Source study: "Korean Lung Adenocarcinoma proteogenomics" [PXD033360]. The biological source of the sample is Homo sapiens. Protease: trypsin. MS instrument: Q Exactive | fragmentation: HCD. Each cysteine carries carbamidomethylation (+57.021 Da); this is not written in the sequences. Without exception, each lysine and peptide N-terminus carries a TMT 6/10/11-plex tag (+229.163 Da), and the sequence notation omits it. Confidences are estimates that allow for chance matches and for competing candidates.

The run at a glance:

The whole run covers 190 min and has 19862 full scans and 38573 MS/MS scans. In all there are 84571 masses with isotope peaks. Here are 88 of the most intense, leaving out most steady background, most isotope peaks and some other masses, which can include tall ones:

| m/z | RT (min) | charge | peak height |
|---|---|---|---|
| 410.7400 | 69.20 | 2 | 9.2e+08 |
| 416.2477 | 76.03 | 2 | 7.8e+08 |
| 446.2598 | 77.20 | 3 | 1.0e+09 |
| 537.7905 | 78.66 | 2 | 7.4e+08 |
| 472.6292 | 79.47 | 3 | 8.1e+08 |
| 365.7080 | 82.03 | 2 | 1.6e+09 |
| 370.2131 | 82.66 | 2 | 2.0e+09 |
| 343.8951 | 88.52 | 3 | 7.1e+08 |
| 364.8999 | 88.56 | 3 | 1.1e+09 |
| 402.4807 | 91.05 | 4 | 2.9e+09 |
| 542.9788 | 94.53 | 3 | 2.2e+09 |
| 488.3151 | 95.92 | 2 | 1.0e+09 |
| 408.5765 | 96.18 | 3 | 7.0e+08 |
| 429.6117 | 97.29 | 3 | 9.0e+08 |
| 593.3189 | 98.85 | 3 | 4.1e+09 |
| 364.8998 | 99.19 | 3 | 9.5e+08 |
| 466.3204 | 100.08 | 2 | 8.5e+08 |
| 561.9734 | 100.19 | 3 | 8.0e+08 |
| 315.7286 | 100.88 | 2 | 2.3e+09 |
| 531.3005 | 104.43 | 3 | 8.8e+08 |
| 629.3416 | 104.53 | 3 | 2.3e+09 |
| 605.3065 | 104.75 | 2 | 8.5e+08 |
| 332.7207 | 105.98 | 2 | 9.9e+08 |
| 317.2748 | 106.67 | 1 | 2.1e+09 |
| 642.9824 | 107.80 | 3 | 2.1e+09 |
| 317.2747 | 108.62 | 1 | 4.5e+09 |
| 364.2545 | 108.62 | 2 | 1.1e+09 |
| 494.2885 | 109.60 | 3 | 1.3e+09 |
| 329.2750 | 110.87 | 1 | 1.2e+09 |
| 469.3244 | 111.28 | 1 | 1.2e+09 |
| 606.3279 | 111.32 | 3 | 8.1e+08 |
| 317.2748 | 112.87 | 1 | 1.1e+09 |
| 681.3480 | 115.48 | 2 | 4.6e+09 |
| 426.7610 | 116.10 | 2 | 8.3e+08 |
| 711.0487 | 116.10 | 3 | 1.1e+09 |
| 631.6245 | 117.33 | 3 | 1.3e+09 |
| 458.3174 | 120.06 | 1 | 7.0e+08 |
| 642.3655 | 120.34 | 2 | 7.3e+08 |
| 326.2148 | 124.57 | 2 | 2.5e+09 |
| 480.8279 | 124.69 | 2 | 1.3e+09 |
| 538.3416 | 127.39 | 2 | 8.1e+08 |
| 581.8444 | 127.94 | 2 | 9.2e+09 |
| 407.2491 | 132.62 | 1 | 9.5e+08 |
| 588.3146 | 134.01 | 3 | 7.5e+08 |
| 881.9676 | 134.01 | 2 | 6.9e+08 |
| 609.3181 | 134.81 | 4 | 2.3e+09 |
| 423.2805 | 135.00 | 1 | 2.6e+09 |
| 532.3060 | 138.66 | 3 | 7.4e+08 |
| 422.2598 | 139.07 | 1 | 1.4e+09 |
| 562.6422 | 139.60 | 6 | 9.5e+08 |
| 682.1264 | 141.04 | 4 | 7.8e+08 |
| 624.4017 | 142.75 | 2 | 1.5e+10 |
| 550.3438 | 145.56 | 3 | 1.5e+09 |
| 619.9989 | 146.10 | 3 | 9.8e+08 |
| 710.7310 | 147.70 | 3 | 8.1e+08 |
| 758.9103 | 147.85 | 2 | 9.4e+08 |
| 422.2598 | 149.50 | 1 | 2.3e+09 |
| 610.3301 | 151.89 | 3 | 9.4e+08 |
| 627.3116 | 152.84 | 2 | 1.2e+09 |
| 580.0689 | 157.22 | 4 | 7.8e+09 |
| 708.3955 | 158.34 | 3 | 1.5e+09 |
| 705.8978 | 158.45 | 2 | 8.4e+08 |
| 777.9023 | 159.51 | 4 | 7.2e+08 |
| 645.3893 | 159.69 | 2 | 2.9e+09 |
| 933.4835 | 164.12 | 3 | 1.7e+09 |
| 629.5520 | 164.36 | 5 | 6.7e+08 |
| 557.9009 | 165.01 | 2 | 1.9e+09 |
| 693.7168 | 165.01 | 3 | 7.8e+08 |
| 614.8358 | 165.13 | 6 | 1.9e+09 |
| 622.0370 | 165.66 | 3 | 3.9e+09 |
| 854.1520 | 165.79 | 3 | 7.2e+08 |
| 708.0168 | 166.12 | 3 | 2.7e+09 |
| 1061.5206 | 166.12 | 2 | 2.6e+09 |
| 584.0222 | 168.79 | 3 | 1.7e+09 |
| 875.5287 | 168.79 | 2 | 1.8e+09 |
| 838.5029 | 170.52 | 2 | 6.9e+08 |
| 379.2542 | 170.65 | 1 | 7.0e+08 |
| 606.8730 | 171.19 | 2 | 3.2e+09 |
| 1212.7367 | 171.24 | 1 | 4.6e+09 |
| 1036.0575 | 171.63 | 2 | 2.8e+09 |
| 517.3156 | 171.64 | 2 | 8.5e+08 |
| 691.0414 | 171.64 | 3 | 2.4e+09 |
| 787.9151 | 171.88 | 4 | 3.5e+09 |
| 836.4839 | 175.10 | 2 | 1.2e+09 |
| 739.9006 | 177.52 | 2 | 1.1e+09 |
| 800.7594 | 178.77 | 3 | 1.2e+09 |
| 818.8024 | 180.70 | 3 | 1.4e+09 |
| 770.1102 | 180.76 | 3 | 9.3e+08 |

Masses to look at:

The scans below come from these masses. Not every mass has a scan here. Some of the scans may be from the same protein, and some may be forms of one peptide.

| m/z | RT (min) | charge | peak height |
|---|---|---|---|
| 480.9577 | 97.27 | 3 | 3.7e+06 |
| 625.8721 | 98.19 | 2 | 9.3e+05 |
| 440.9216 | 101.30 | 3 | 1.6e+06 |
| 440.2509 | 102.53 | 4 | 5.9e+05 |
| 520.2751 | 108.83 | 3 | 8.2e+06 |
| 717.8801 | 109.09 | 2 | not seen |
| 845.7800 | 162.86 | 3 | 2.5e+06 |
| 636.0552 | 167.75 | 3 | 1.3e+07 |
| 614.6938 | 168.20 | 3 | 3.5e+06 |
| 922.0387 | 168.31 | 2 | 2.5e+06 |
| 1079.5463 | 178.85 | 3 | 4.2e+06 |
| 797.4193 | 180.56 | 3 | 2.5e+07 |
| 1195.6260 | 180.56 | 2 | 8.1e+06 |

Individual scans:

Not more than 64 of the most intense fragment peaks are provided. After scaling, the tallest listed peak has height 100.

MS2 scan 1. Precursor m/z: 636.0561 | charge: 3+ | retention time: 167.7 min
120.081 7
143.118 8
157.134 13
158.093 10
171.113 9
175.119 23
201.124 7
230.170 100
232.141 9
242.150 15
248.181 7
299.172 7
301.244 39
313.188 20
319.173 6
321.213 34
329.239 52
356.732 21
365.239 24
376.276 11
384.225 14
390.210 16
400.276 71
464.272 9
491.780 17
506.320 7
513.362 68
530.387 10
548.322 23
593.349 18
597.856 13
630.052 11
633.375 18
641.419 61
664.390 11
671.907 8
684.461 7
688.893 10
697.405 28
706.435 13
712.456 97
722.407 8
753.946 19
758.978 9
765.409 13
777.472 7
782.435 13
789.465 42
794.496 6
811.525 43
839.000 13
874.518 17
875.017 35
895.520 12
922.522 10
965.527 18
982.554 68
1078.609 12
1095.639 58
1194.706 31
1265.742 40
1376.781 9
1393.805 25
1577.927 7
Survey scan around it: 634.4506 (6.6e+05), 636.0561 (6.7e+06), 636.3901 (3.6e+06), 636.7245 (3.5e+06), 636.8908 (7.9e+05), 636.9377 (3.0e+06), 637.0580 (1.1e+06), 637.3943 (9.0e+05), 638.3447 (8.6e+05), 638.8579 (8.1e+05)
Best match: VAVAAASKPHVEIR (70%)
From: Cellular retinoic acid-binding protein 1 (CRABP1, P29762), if the peptide is right
Ion assignments: y1 +R = 175.119 | y8 = 1194.706 | y8(2+) = 597.856 | y9 +A = 1265.742 | y9(2+) = 633.375 | y12(2+) +VAA = 753.946 | y13 +A = 1577.927 | y13(2+) = 789.465 | b1 +V = 329.239 | b2 +A = 400.276 | b5 +VAA = 641.419 | b6 +A = 712.456 | y1-NH3 = 158.093 | a1 = 301.244 | a6 = 684.461 | precursor-H2O(3+) = 630.052 | internal-AVA = 242.150 | internal-AVAA = 313.188 | tag ion = 230.170

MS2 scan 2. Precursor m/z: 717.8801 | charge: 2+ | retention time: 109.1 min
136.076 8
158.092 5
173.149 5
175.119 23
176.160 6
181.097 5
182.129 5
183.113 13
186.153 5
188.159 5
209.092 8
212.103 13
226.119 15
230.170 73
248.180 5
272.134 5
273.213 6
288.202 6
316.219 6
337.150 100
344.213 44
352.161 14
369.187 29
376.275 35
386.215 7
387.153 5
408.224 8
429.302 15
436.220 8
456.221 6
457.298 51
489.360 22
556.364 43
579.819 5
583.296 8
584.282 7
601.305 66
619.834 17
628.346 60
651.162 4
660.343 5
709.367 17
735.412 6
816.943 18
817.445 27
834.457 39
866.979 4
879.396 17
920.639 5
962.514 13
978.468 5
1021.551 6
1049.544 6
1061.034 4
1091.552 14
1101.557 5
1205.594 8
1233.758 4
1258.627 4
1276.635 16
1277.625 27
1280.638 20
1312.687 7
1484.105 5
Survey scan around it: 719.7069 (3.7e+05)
Best match: NLVYDQSPNR (99%)
From: Nuclear distribution protein nudE homolog 1 (NDE1, Q9NXR1)
Ion assignments: y1 +R = 175.119 | y3 +PN = 386.215 | y5 +QS = 601.305 | y7 +YD = 879.396 | y8 +V = 978.468 | y9 +L = 1091.552 | b1 +N = 344.213 | b2 +L = 457.298 | b3 +V = 556.364 | b5 +YD = 834.457 | b6 +Q = 962.514 | b7 +S = 1049.544 | y1-NH3 = 158.092 | y2-NH3 = 272.134 | y3-NH3 = 369.187 | y4-NH3 = 456.221 | y5-H2O = 583.296 | y5-NH3 = 584.282 | a1 = 316.219 | a2 = 429.302 | a7 = 1021.551 | precursor-NH3(2+) = 709.367 | internal-PN = 212.103 | Imm-Y = 136.076 | tag ion = 230.170

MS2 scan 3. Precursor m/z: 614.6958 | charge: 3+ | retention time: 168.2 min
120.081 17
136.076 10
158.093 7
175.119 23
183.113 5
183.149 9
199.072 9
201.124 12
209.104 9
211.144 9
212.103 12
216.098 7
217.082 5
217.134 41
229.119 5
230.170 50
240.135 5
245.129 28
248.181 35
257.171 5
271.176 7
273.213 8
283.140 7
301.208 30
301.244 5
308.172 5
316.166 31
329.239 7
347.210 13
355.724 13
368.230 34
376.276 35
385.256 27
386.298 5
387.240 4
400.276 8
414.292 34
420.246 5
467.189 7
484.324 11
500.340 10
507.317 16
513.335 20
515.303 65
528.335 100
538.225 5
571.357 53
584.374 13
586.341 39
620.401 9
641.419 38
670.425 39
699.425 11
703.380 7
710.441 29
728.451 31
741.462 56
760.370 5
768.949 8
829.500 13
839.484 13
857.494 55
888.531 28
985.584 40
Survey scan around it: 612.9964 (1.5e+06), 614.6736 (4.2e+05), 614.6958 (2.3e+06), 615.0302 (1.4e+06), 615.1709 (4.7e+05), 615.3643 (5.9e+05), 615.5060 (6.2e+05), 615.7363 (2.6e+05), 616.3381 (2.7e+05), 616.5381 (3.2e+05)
Best match: ALNISEPFAVSVPLR (99%)
From: Rho GTPase-activating protein 31 (ARHGAP31, Q2M1Z3)
Ion assignments: y1 +R = 175.119 | y3 +PL = 385.256 | y4 +V = 484.324 | y5 +S = 571.357 | y6 +V = 670.425 | y7 +A = 741.462 | y8 +F = 888.531 | y9 +P = 985.584 | b1 +A = 301.208 | b2 +L = 414.292 | b3 +N = 528.335 | b4 +I = 641.419 | b5 +S = 728.451 | b6 +E = 857.494 | y1-NH3 = 158.093 | y2-NH3 = 271.176 | y3-NH3 = 368.230 | b5-H2O = 710.441 | b6-H2O = 839.484 | a1 = 273.213 | a2 = 386.298 | a3 = 500.340 | a6 = 829.500 | internal-IS-H2O = 183.113 | internal-PL-CO = 183.149 | internal-SE-H2O = 199.072 | internal-IS = 201.124 | internal-PL = 211.144 | internal-SE = 217.082 | internal-PF-CO = 217.134 | internal-PF = 245.129 | internal-PFA = 316.166 | Imm-F = 120.081 | tag ion = 230.170

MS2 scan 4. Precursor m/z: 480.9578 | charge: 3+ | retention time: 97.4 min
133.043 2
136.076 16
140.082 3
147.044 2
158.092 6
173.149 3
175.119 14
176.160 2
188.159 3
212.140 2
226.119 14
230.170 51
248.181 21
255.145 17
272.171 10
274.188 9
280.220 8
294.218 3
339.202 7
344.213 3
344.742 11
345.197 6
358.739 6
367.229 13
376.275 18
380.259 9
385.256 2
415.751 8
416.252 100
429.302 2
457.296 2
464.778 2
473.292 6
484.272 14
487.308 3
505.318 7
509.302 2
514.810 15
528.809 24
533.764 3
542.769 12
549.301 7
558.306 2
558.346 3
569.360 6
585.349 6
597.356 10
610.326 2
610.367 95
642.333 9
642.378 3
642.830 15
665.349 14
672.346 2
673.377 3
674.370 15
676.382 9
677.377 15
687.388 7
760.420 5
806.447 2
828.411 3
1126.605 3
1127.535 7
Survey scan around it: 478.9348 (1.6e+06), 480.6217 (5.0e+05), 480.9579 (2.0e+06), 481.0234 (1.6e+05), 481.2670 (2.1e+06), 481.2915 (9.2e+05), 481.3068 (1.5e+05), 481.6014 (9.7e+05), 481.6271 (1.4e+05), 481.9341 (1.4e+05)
Best match: KEDPQLPR (99%)
From: Stromal membrane-associated protein 2 (SMAP2, Q8WU79)
Ion assignments: y1 +R = 175.119 | y2 +P = 272.171 | y3 +L = 385.256 | y5 +PQ = 610.367 | b1(2+) +K = 294.218 | b2(2+) +E = 358.739 | b3(2+) +D = 416.252 | b4(2+) +P = 464.778 | b5(2+) +Q = 528.809 | b6(2+) +L = 585.349 | y1-NH3 = 158.092 | y2-NH3 = 255.145 | internal-PQ = 226.119 | internal-PQL = 339.202 | tag ion = 230.170

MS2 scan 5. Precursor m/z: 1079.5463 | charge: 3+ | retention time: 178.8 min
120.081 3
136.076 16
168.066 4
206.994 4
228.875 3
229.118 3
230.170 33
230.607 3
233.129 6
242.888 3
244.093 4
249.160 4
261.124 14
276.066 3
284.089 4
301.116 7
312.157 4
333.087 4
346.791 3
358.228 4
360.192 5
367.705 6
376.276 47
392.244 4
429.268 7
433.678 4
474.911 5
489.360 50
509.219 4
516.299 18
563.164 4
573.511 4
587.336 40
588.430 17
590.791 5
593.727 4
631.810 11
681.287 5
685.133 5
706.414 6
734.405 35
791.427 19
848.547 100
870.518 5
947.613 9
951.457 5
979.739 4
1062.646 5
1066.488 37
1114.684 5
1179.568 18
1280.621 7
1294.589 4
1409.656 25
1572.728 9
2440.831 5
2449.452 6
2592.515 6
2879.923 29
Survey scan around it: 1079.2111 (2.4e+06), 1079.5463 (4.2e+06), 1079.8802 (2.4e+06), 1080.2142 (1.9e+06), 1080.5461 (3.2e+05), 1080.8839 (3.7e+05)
Best match: GAASAFGCDLTEYLESSGQDVPYVLK with an M+1 precursor (99%)
From: Rho GTPase-activating protein 31 (ARHGAP31, Q2M1Z3)
Ion assignments: y1 +K = 376.276 | y2 +L = 489.360 | y3 +V = 588.430 | y5 +PY = 848.547 | y6 +V = 947.613 | y7 +D = 1062.646 | b2 +GA = 358.228 | b3 +A = 429.268 | b4 +S = 516.299 | b5 +A = 587.336 | b6 +F = 734.405 | b7 +G = 791.427 | b8 +C = 951.457 | b9 +D = 1066.488 | b10 +L = 1179.568 | b11 +T = 1280.621 | b12 +E = 1409.656 | b13 +Y = 1572.728 | a6 = 706.414 | internal-DL = 229.118 | internal-PY-CO = 233.129 | internal-QD = 244.093 | internal-PY = 261.124 | internal-CD = 276.066 | internal-GQD = 301.116 | internal-DVP = 312.157 | internal-GCD = 333.087 | internal-VPY = 360.192 | Imm-F = 120.081 | Imm-Y = 136.076 | tag ion = 230.170

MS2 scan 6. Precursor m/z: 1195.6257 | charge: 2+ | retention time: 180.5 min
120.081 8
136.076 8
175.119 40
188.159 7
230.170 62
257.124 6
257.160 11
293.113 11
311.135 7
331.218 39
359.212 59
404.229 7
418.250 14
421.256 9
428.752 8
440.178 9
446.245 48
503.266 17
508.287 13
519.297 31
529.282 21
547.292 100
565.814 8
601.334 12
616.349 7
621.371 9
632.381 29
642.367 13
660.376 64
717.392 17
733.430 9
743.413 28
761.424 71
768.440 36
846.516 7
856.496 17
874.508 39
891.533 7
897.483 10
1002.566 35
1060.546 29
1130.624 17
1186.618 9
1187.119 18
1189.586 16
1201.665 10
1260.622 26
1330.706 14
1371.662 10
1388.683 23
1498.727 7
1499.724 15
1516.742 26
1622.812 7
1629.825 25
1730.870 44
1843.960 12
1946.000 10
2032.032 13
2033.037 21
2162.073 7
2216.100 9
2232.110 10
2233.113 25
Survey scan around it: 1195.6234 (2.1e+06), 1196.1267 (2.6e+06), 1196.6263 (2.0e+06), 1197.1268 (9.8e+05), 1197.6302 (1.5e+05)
Best match: ESTITLQQAEYEFLSFVR (99%)
From: Oligoribonuclease, mitochondrial (REXO2, Q9Y3B8)
Ion assignments: y1 +R = 175.119 | y3 +FV = 421.256 | y4 +S = 508.287 | y5 +L = 621.371 | y6 +F = 768.440 | y7 +E = 897.483 | y8 +Y = 1060.546 | y9 +E = 1189.586 | y10 +A = 1260.622 | y11 +Q = 1388.683 | y12 +Q = 1516.742 | y13 +L = 1629.825 | y14 +T = 1730.870 | y15 +I = 1843.960 | y17 +ST = 2032.032 | b1 +E = 359.212 | b2 +S = 446.245 | b3 +T = 547.292 | b4 +I = 660.376 | b5 +T = 761.424 | b6 +L = 874.508 | b7 +Q = 1002.566 | b8 +Q = 1130.624 | b9 +A = 1201.665 | b10 +E = 1330.706 | b12 +YE = 1622.812 | y2-NH3 = 257.160 | y3-NH3 = 404.229 | y11-NH3 = 1371.662 | y12-H2O = 1498.727 | y12-NH3 = 1499.724 | b3-H2O = 529.282 | b4-H2O = 642.367 | b5-H2O = 743.413 | b6-H2O = 856.496 | a1 = 331.218 | a2 = 418.250 | a3 = 519.297 | a4 = 632.381 | a5 = 733.430 | a6 = 846.516 | precursor-H2O(2+) = 1186.618 | precursor-NH3(2+) = 1187.119 | internal-QQ = 257.124 | internal-EY = 293.113 | internal-YEF = 440.178 | Imm-F = 120.081 | Imm-Y = 136.076 | tag ion = 230.170 | y17 13C = 2033.037

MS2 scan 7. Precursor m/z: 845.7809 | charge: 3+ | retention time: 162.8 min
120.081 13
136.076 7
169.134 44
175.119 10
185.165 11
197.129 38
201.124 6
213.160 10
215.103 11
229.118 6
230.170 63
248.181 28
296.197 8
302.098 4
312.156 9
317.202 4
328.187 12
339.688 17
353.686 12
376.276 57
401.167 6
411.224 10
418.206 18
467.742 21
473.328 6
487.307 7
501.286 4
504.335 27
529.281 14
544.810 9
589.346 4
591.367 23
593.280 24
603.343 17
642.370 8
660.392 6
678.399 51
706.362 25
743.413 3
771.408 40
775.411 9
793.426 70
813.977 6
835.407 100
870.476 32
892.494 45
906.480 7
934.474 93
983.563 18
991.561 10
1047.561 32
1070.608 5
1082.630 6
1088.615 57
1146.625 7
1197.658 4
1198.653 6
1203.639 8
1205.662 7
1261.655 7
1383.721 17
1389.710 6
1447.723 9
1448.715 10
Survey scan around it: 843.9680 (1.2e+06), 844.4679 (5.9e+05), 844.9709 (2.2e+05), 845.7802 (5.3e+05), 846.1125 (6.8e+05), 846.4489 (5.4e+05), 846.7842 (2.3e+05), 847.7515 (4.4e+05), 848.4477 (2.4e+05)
Best match: SM(+15.99)EIEVLVDADPVVDSSQK (99%)
From: Cytosolic acyl coenzyme A thioester hydrolase (ACOT7, O00154)
Ion assignments: y1 +K = 376.276 | y2 +Q = 504.335 | y3 +S = 591.367 | y4 +S = 678.399 | y5 +D = 793.426 | y6 +V = 892.494 | y7 +V = 991.561 | y8 +P = 1088.615 | y8(2+) = 544.810 | y9 +D = 1203.639 | y11 +DA = 1389.710 | b1 +S = 317.202 | b3 +M(+15.99)E = 593.280 | b4 +I = 706.362 | b5 +E = 835.407 | b6 +V = 934.474 | b7 +L = 1047.561 | b8 +V = 1146.625 | b9 +D = 1261.655 | b11 +AD = 1447.723 | y2-NH3 = 487.307 | y4-H2O = 660.392 | y5-H2O = 775.411 | y8-H2O = 1070.608 | y15-H2O(2+) = 906.480 | b3-CH4SO = 529.281 | b4-CH4SO = 642.370 | b5-CH4SO = 771.408 | b6-CH4SO = 870.476 | b7-CH4SO = 983.563 | b8-CH4SO = 1082.630 | b9-CH4SO = 1197.658 | b11-CH4SO = 1383.721 | internal-PV-CO = 169.134 | internal-VL-CO = 185.165 | internal-PV = 197.129 | internal-EV-CO = 201.124 | internal-VL = 213.160 | internal-VD = 215.103 | internal-EV = 229.118 | internal-PVV = 296.197 | internal-DAD = 302.098 | internal-DPV = 312.156 | internal-LVD = 328.187 | internal-VDAD = 401.167 | internal-DPVV = 411.224 | tag ion = 230.170 | b11 13C = 1448.715

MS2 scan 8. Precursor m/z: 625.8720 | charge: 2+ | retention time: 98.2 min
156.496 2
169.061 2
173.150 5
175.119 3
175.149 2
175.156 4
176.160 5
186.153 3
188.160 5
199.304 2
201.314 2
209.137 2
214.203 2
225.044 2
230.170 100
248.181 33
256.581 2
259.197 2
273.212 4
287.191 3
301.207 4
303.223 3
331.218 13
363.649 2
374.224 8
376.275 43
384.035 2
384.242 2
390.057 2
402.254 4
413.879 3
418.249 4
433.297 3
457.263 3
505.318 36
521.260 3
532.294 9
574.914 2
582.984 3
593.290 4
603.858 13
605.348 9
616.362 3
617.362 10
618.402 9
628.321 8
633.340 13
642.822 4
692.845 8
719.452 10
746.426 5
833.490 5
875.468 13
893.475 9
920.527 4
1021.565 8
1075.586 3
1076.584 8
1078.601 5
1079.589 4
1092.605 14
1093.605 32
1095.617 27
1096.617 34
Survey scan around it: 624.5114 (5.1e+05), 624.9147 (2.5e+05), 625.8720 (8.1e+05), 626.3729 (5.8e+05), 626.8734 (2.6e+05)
Best match: TSNTLEK (99%)
From: Stromal membrane-associated protein 2 (SMAP2, Q8WU79)
Ion assignments: y1 +K = 376.275 | y2 +E = 505.318 | y3 +L = 618.402 | y4 +T = 719.452 | y5 +N = 833.490 | y6 +S = 920.527 | b1 +T = 331.218 | b2 +S = 418.249 | b3 +N = 532.294 | b4 +T = 633.340 | b5 +L = 746.426 | b6 +E = 875.468 | a1 = 303.223 | a4 = 605.348 | precursor-NH3(2+) = 617.362 | tag ion = 230.170

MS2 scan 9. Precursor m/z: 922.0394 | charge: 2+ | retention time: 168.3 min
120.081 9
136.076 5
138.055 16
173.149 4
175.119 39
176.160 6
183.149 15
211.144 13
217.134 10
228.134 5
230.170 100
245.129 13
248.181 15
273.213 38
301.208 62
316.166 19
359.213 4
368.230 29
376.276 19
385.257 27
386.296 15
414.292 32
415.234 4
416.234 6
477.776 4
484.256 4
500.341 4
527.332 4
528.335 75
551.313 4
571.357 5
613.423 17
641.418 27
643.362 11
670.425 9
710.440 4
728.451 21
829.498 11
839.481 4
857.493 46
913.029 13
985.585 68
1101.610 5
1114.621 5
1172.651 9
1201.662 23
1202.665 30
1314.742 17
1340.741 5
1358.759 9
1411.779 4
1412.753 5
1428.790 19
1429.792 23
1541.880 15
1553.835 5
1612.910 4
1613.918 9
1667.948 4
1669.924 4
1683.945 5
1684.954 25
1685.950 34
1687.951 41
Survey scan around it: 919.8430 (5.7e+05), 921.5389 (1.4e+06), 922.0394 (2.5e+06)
Best match: ALNISEPFAVSVPLR with an M+1 precursor (99%)
From: Rho GTPase-activating protein 31 (ARHGAP31, Q2M1Z3)
Ion assignments: y1 +R = 175.119 | y3 +PL = 385.257 | y5 +SV = 571.357 | y6 +V = 670.425 | y9 +PFA = 985.585 | y10 +E = 1114.621 | y11 +S = 1201.662 | y12 +I = 1314.742 | y13 +N = 1428.790 | y14 +L = 1541.880 | b1 +A = 301.208 | b2 +L = 414.292 | b3 +N = 528.335 | b4 +I = 641.418 | b5 +S = 728.451 | b6 +E = 857.493 | b8 +PF = 1101.610 | b9 +A = 1172.651 | b11 +VS = 1358.759 | b14 +VPL = 1667.948 | y3-NH3 = 368.230 | b5-H2O = 710.440 | b6-H2O = 839.481 | b11-H2O = 1340.741 | a1 = 273.213 | a2 = 386.296 | a3 = 500.341 | a4 = 613.423 | a6 = 829.498 | precursor-NH3(2+) = 913.029 | internal-PL-CO = 183.149 | internal-PL = 211.144 | internal-PF-CO = 217.134 | internal-LN = 228.134 | internal-PF = 245.129 | internal-PFA = 316.166 | internal-PFAV = 415.234 | Imm-F = 120.081 | tag ion = 230.170 | y11 13C = 1202.665 | y13 13C = 1429.792

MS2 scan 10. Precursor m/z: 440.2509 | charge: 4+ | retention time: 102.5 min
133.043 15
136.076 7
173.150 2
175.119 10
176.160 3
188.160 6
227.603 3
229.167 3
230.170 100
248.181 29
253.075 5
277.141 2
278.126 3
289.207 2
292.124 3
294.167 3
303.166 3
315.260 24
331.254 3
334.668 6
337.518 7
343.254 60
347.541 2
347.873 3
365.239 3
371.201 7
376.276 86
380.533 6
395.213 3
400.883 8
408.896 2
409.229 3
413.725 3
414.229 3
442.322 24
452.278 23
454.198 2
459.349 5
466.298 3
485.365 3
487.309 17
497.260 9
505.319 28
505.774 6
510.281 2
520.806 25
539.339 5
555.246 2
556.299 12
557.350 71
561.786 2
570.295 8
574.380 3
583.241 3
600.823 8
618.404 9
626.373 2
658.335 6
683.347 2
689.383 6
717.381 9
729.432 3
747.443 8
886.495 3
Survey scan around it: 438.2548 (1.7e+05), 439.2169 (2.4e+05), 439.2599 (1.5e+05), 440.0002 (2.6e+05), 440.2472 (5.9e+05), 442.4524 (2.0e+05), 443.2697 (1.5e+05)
Best match: LVDCHRELEK with an M+1 precursor (99%)
From: DNA repair protein RAD50 (RAD50, Q92878)
Ion assignments: y1 +K = 376.276 | y2 +E = 505.319 | y3 +L = 618.404 | y4 +E = 747.443 | y5(2+) +R = 452.278 | y6(2+) +H = 520.806 | y6(3+) = 347.541 | y7(2+) +C = 600.823 | y7(3+) = 400.883 | y8(2+) +D = 658.335 | b1 +L = 343.254 | b2 +V = 442.322 | b3 +D = 557.350 | b4 +C = 717.381 | b6(2+) +HR = 505.774 | b6(3+) = 337.518 | b7(2+) +E = 570.295 | b7(3+) = 380.533 | y2-H2O = 487.309 | y4-H2O = 729.432 | b3-H2O = 539.339 | b6-NH3(2+) = 497.260 | b7-NH3(2+) = 561.786 | a1 = 315.260 | a4 = 689.383 | internal-HR = 294.167 | internal-CHR = 454.198 | internal-CHRE = 583.241 | Imm-C(cam) = 133.043 | tag ion = 230.170 | y6(3+) 13C = 347.873

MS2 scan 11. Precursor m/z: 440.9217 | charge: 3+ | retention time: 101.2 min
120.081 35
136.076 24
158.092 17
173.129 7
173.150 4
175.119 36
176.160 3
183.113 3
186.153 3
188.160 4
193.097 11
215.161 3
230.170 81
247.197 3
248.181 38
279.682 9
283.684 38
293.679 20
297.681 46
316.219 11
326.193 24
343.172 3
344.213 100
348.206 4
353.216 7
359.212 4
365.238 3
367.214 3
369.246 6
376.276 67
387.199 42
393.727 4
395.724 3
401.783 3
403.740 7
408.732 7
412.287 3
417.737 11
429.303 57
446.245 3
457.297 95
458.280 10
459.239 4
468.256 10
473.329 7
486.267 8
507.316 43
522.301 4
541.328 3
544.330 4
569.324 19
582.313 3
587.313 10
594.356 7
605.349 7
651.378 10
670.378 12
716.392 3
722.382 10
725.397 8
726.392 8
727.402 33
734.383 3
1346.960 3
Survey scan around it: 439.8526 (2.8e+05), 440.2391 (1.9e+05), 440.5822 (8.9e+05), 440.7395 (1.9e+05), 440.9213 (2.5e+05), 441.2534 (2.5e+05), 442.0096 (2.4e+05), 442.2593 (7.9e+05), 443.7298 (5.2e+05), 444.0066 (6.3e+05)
Best match: NIHGYMK (99%)
From: DNA repair protein RAD50 (RAD50, Q92878)
Ion assignments: y1 +K = 376.276 | y2 +M = 507.316 | y3 +Y = 670.378 | y4 +G = 727.402 | b1 +N = 344.213 | b2 +I = 457.297 | b3 +H = 594.356 | b3(2+) = 297.681 | b4 +G = 651.378 | b4(2+) = 326.193 | a1 = 316.219 | a2 = 429.303 | Imm-Y = 136.076 | tag ion = 230.170

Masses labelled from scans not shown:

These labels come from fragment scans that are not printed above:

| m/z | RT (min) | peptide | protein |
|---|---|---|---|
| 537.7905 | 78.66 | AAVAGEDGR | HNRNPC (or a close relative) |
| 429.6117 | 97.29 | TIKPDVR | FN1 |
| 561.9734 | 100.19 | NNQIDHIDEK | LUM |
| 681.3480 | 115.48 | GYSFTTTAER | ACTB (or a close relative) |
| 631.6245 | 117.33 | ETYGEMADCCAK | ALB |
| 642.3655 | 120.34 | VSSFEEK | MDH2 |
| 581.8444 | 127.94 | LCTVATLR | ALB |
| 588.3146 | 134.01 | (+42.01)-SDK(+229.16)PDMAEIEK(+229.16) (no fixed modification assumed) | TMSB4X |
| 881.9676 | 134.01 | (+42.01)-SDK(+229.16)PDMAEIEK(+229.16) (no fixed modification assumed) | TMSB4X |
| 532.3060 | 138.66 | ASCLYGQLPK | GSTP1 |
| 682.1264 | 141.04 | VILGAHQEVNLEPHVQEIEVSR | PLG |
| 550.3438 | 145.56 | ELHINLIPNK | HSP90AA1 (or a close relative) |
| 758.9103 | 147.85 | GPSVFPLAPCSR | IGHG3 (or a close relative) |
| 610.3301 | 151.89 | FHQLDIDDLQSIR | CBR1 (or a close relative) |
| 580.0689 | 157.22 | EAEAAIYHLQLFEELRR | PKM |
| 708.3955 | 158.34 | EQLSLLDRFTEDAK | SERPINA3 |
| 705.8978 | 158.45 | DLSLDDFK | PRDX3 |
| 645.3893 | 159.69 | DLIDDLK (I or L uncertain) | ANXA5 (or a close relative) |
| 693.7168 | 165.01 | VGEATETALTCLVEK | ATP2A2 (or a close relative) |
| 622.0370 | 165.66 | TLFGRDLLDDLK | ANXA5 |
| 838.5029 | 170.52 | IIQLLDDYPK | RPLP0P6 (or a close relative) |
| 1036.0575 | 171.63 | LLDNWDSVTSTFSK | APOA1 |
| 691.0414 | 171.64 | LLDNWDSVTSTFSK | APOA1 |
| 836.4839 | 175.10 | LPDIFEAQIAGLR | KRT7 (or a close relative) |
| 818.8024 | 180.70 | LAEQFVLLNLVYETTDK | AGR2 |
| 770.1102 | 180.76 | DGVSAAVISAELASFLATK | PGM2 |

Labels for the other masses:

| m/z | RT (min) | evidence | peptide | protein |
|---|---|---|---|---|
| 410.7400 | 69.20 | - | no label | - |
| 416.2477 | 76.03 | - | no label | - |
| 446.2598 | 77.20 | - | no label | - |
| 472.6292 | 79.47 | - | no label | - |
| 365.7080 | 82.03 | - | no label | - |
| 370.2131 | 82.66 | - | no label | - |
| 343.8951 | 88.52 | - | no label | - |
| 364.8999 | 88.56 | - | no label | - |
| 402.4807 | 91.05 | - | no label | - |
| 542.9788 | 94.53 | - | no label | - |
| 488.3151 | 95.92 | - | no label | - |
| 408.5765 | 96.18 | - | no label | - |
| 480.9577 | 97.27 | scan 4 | KEDPQLPR | SMAP2 |
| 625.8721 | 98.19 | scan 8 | TSNTLEK | SMAP2 |
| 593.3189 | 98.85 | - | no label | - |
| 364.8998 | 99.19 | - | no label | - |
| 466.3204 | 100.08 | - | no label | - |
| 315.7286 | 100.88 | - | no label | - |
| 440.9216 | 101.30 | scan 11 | NIHGYMK | RAD50 |
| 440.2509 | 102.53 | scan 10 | LVDCHRELEK with an M+1 precursor | RAD50 |
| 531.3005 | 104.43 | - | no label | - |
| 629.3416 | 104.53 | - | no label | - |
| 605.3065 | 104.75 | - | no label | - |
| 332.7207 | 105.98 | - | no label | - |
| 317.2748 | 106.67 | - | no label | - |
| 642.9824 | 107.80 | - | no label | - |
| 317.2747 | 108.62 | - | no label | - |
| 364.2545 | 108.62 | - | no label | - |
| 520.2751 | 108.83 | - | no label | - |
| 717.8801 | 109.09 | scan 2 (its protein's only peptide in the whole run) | NLVYDQSPNR | NDE1 (rests on one peptide) |
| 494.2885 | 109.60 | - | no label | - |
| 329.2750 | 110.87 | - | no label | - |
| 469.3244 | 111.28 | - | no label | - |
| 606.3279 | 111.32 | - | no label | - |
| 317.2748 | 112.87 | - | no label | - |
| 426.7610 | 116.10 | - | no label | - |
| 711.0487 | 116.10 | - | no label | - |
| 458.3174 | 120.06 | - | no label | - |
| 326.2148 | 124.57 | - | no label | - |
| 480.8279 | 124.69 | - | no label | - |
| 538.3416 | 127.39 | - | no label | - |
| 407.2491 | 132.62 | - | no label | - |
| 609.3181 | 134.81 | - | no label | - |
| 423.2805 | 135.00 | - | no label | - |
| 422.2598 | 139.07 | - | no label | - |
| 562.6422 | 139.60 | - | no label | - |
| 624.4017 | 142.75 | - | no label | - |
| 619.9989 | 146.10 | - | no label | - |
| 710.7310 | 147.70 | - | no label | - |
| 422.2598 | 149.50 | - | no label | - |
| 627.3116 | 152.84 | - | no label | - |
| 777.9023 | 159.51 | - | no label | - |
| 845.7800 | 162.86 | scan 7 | SM(+15.99)EIEVLVDADPVVDSSQK | ACOT7 |
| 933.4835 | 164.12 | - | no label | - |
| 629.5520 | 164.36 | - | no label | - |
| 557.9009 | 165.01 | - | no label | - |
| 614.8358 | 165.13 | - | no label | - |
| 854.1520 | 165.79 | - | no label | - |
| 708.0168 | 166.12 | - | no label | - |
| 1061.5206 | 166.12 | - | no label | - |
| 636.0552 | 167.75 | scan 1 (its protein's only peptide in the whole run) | VAVAAASKPHVEIR (uncertain) | CRABP1, if the peptide is right (rests on one peptide) |
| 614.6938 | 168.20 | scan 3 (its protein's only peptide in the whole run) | ALNISEPFAVSVPLR | ARHGAP31 (rests on one peptide) |
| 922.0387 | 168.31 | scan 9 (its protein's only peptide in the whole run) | ALNISEPFAVSVPLR with an M+1 precursor | ARHGAP31 (rests on one peptide) |
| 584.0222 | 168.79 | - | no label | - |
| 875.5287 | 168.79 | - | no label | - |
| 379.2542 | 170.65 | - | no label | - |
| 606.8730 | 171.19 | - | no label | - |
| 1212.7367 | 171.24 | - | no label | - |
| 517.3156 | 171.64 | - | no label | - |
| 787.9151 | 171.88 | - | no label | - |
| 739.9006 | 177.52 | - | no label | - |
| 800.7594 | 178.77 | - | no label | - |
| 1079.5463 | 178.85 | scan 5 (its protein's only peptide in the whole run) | GAASAFGCDLTEYLESSGQDVPYVLK with an M+1 precursor | ARHGAP31 (rests on one peptide) |
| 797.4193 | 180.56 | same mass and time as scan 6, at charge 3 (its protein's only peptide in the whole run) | ESTITLQQAEYEFLSFVR | REXO2 (rests on one peptide) |
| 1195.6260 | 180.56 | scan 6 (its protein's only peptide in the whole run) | ESTITLQQAEYEFLSFVR | REXO2 (rests on one peptide) |

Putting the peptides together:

- Scans 3, 5 and 9: 2 peptides of Rho GTPase-activating protein 31 (ARHGAP31, Q2M1Z3). These scans cover residues 14-39 and 483-497 of its 1444 residues.
- Scans 4 and 8: 2 peptides of Stromal membrane-associated protein 2 (SMAP2, Q8WU79). These scans cover residues 167-174 and 203-209 of its 429 residues.
- Scans 10 and 11: 2 peptides of DNA repair protein RAD50 (RAD50, Q92878). These scans cover residues 322-331 and 953-959 of its 1312 residues.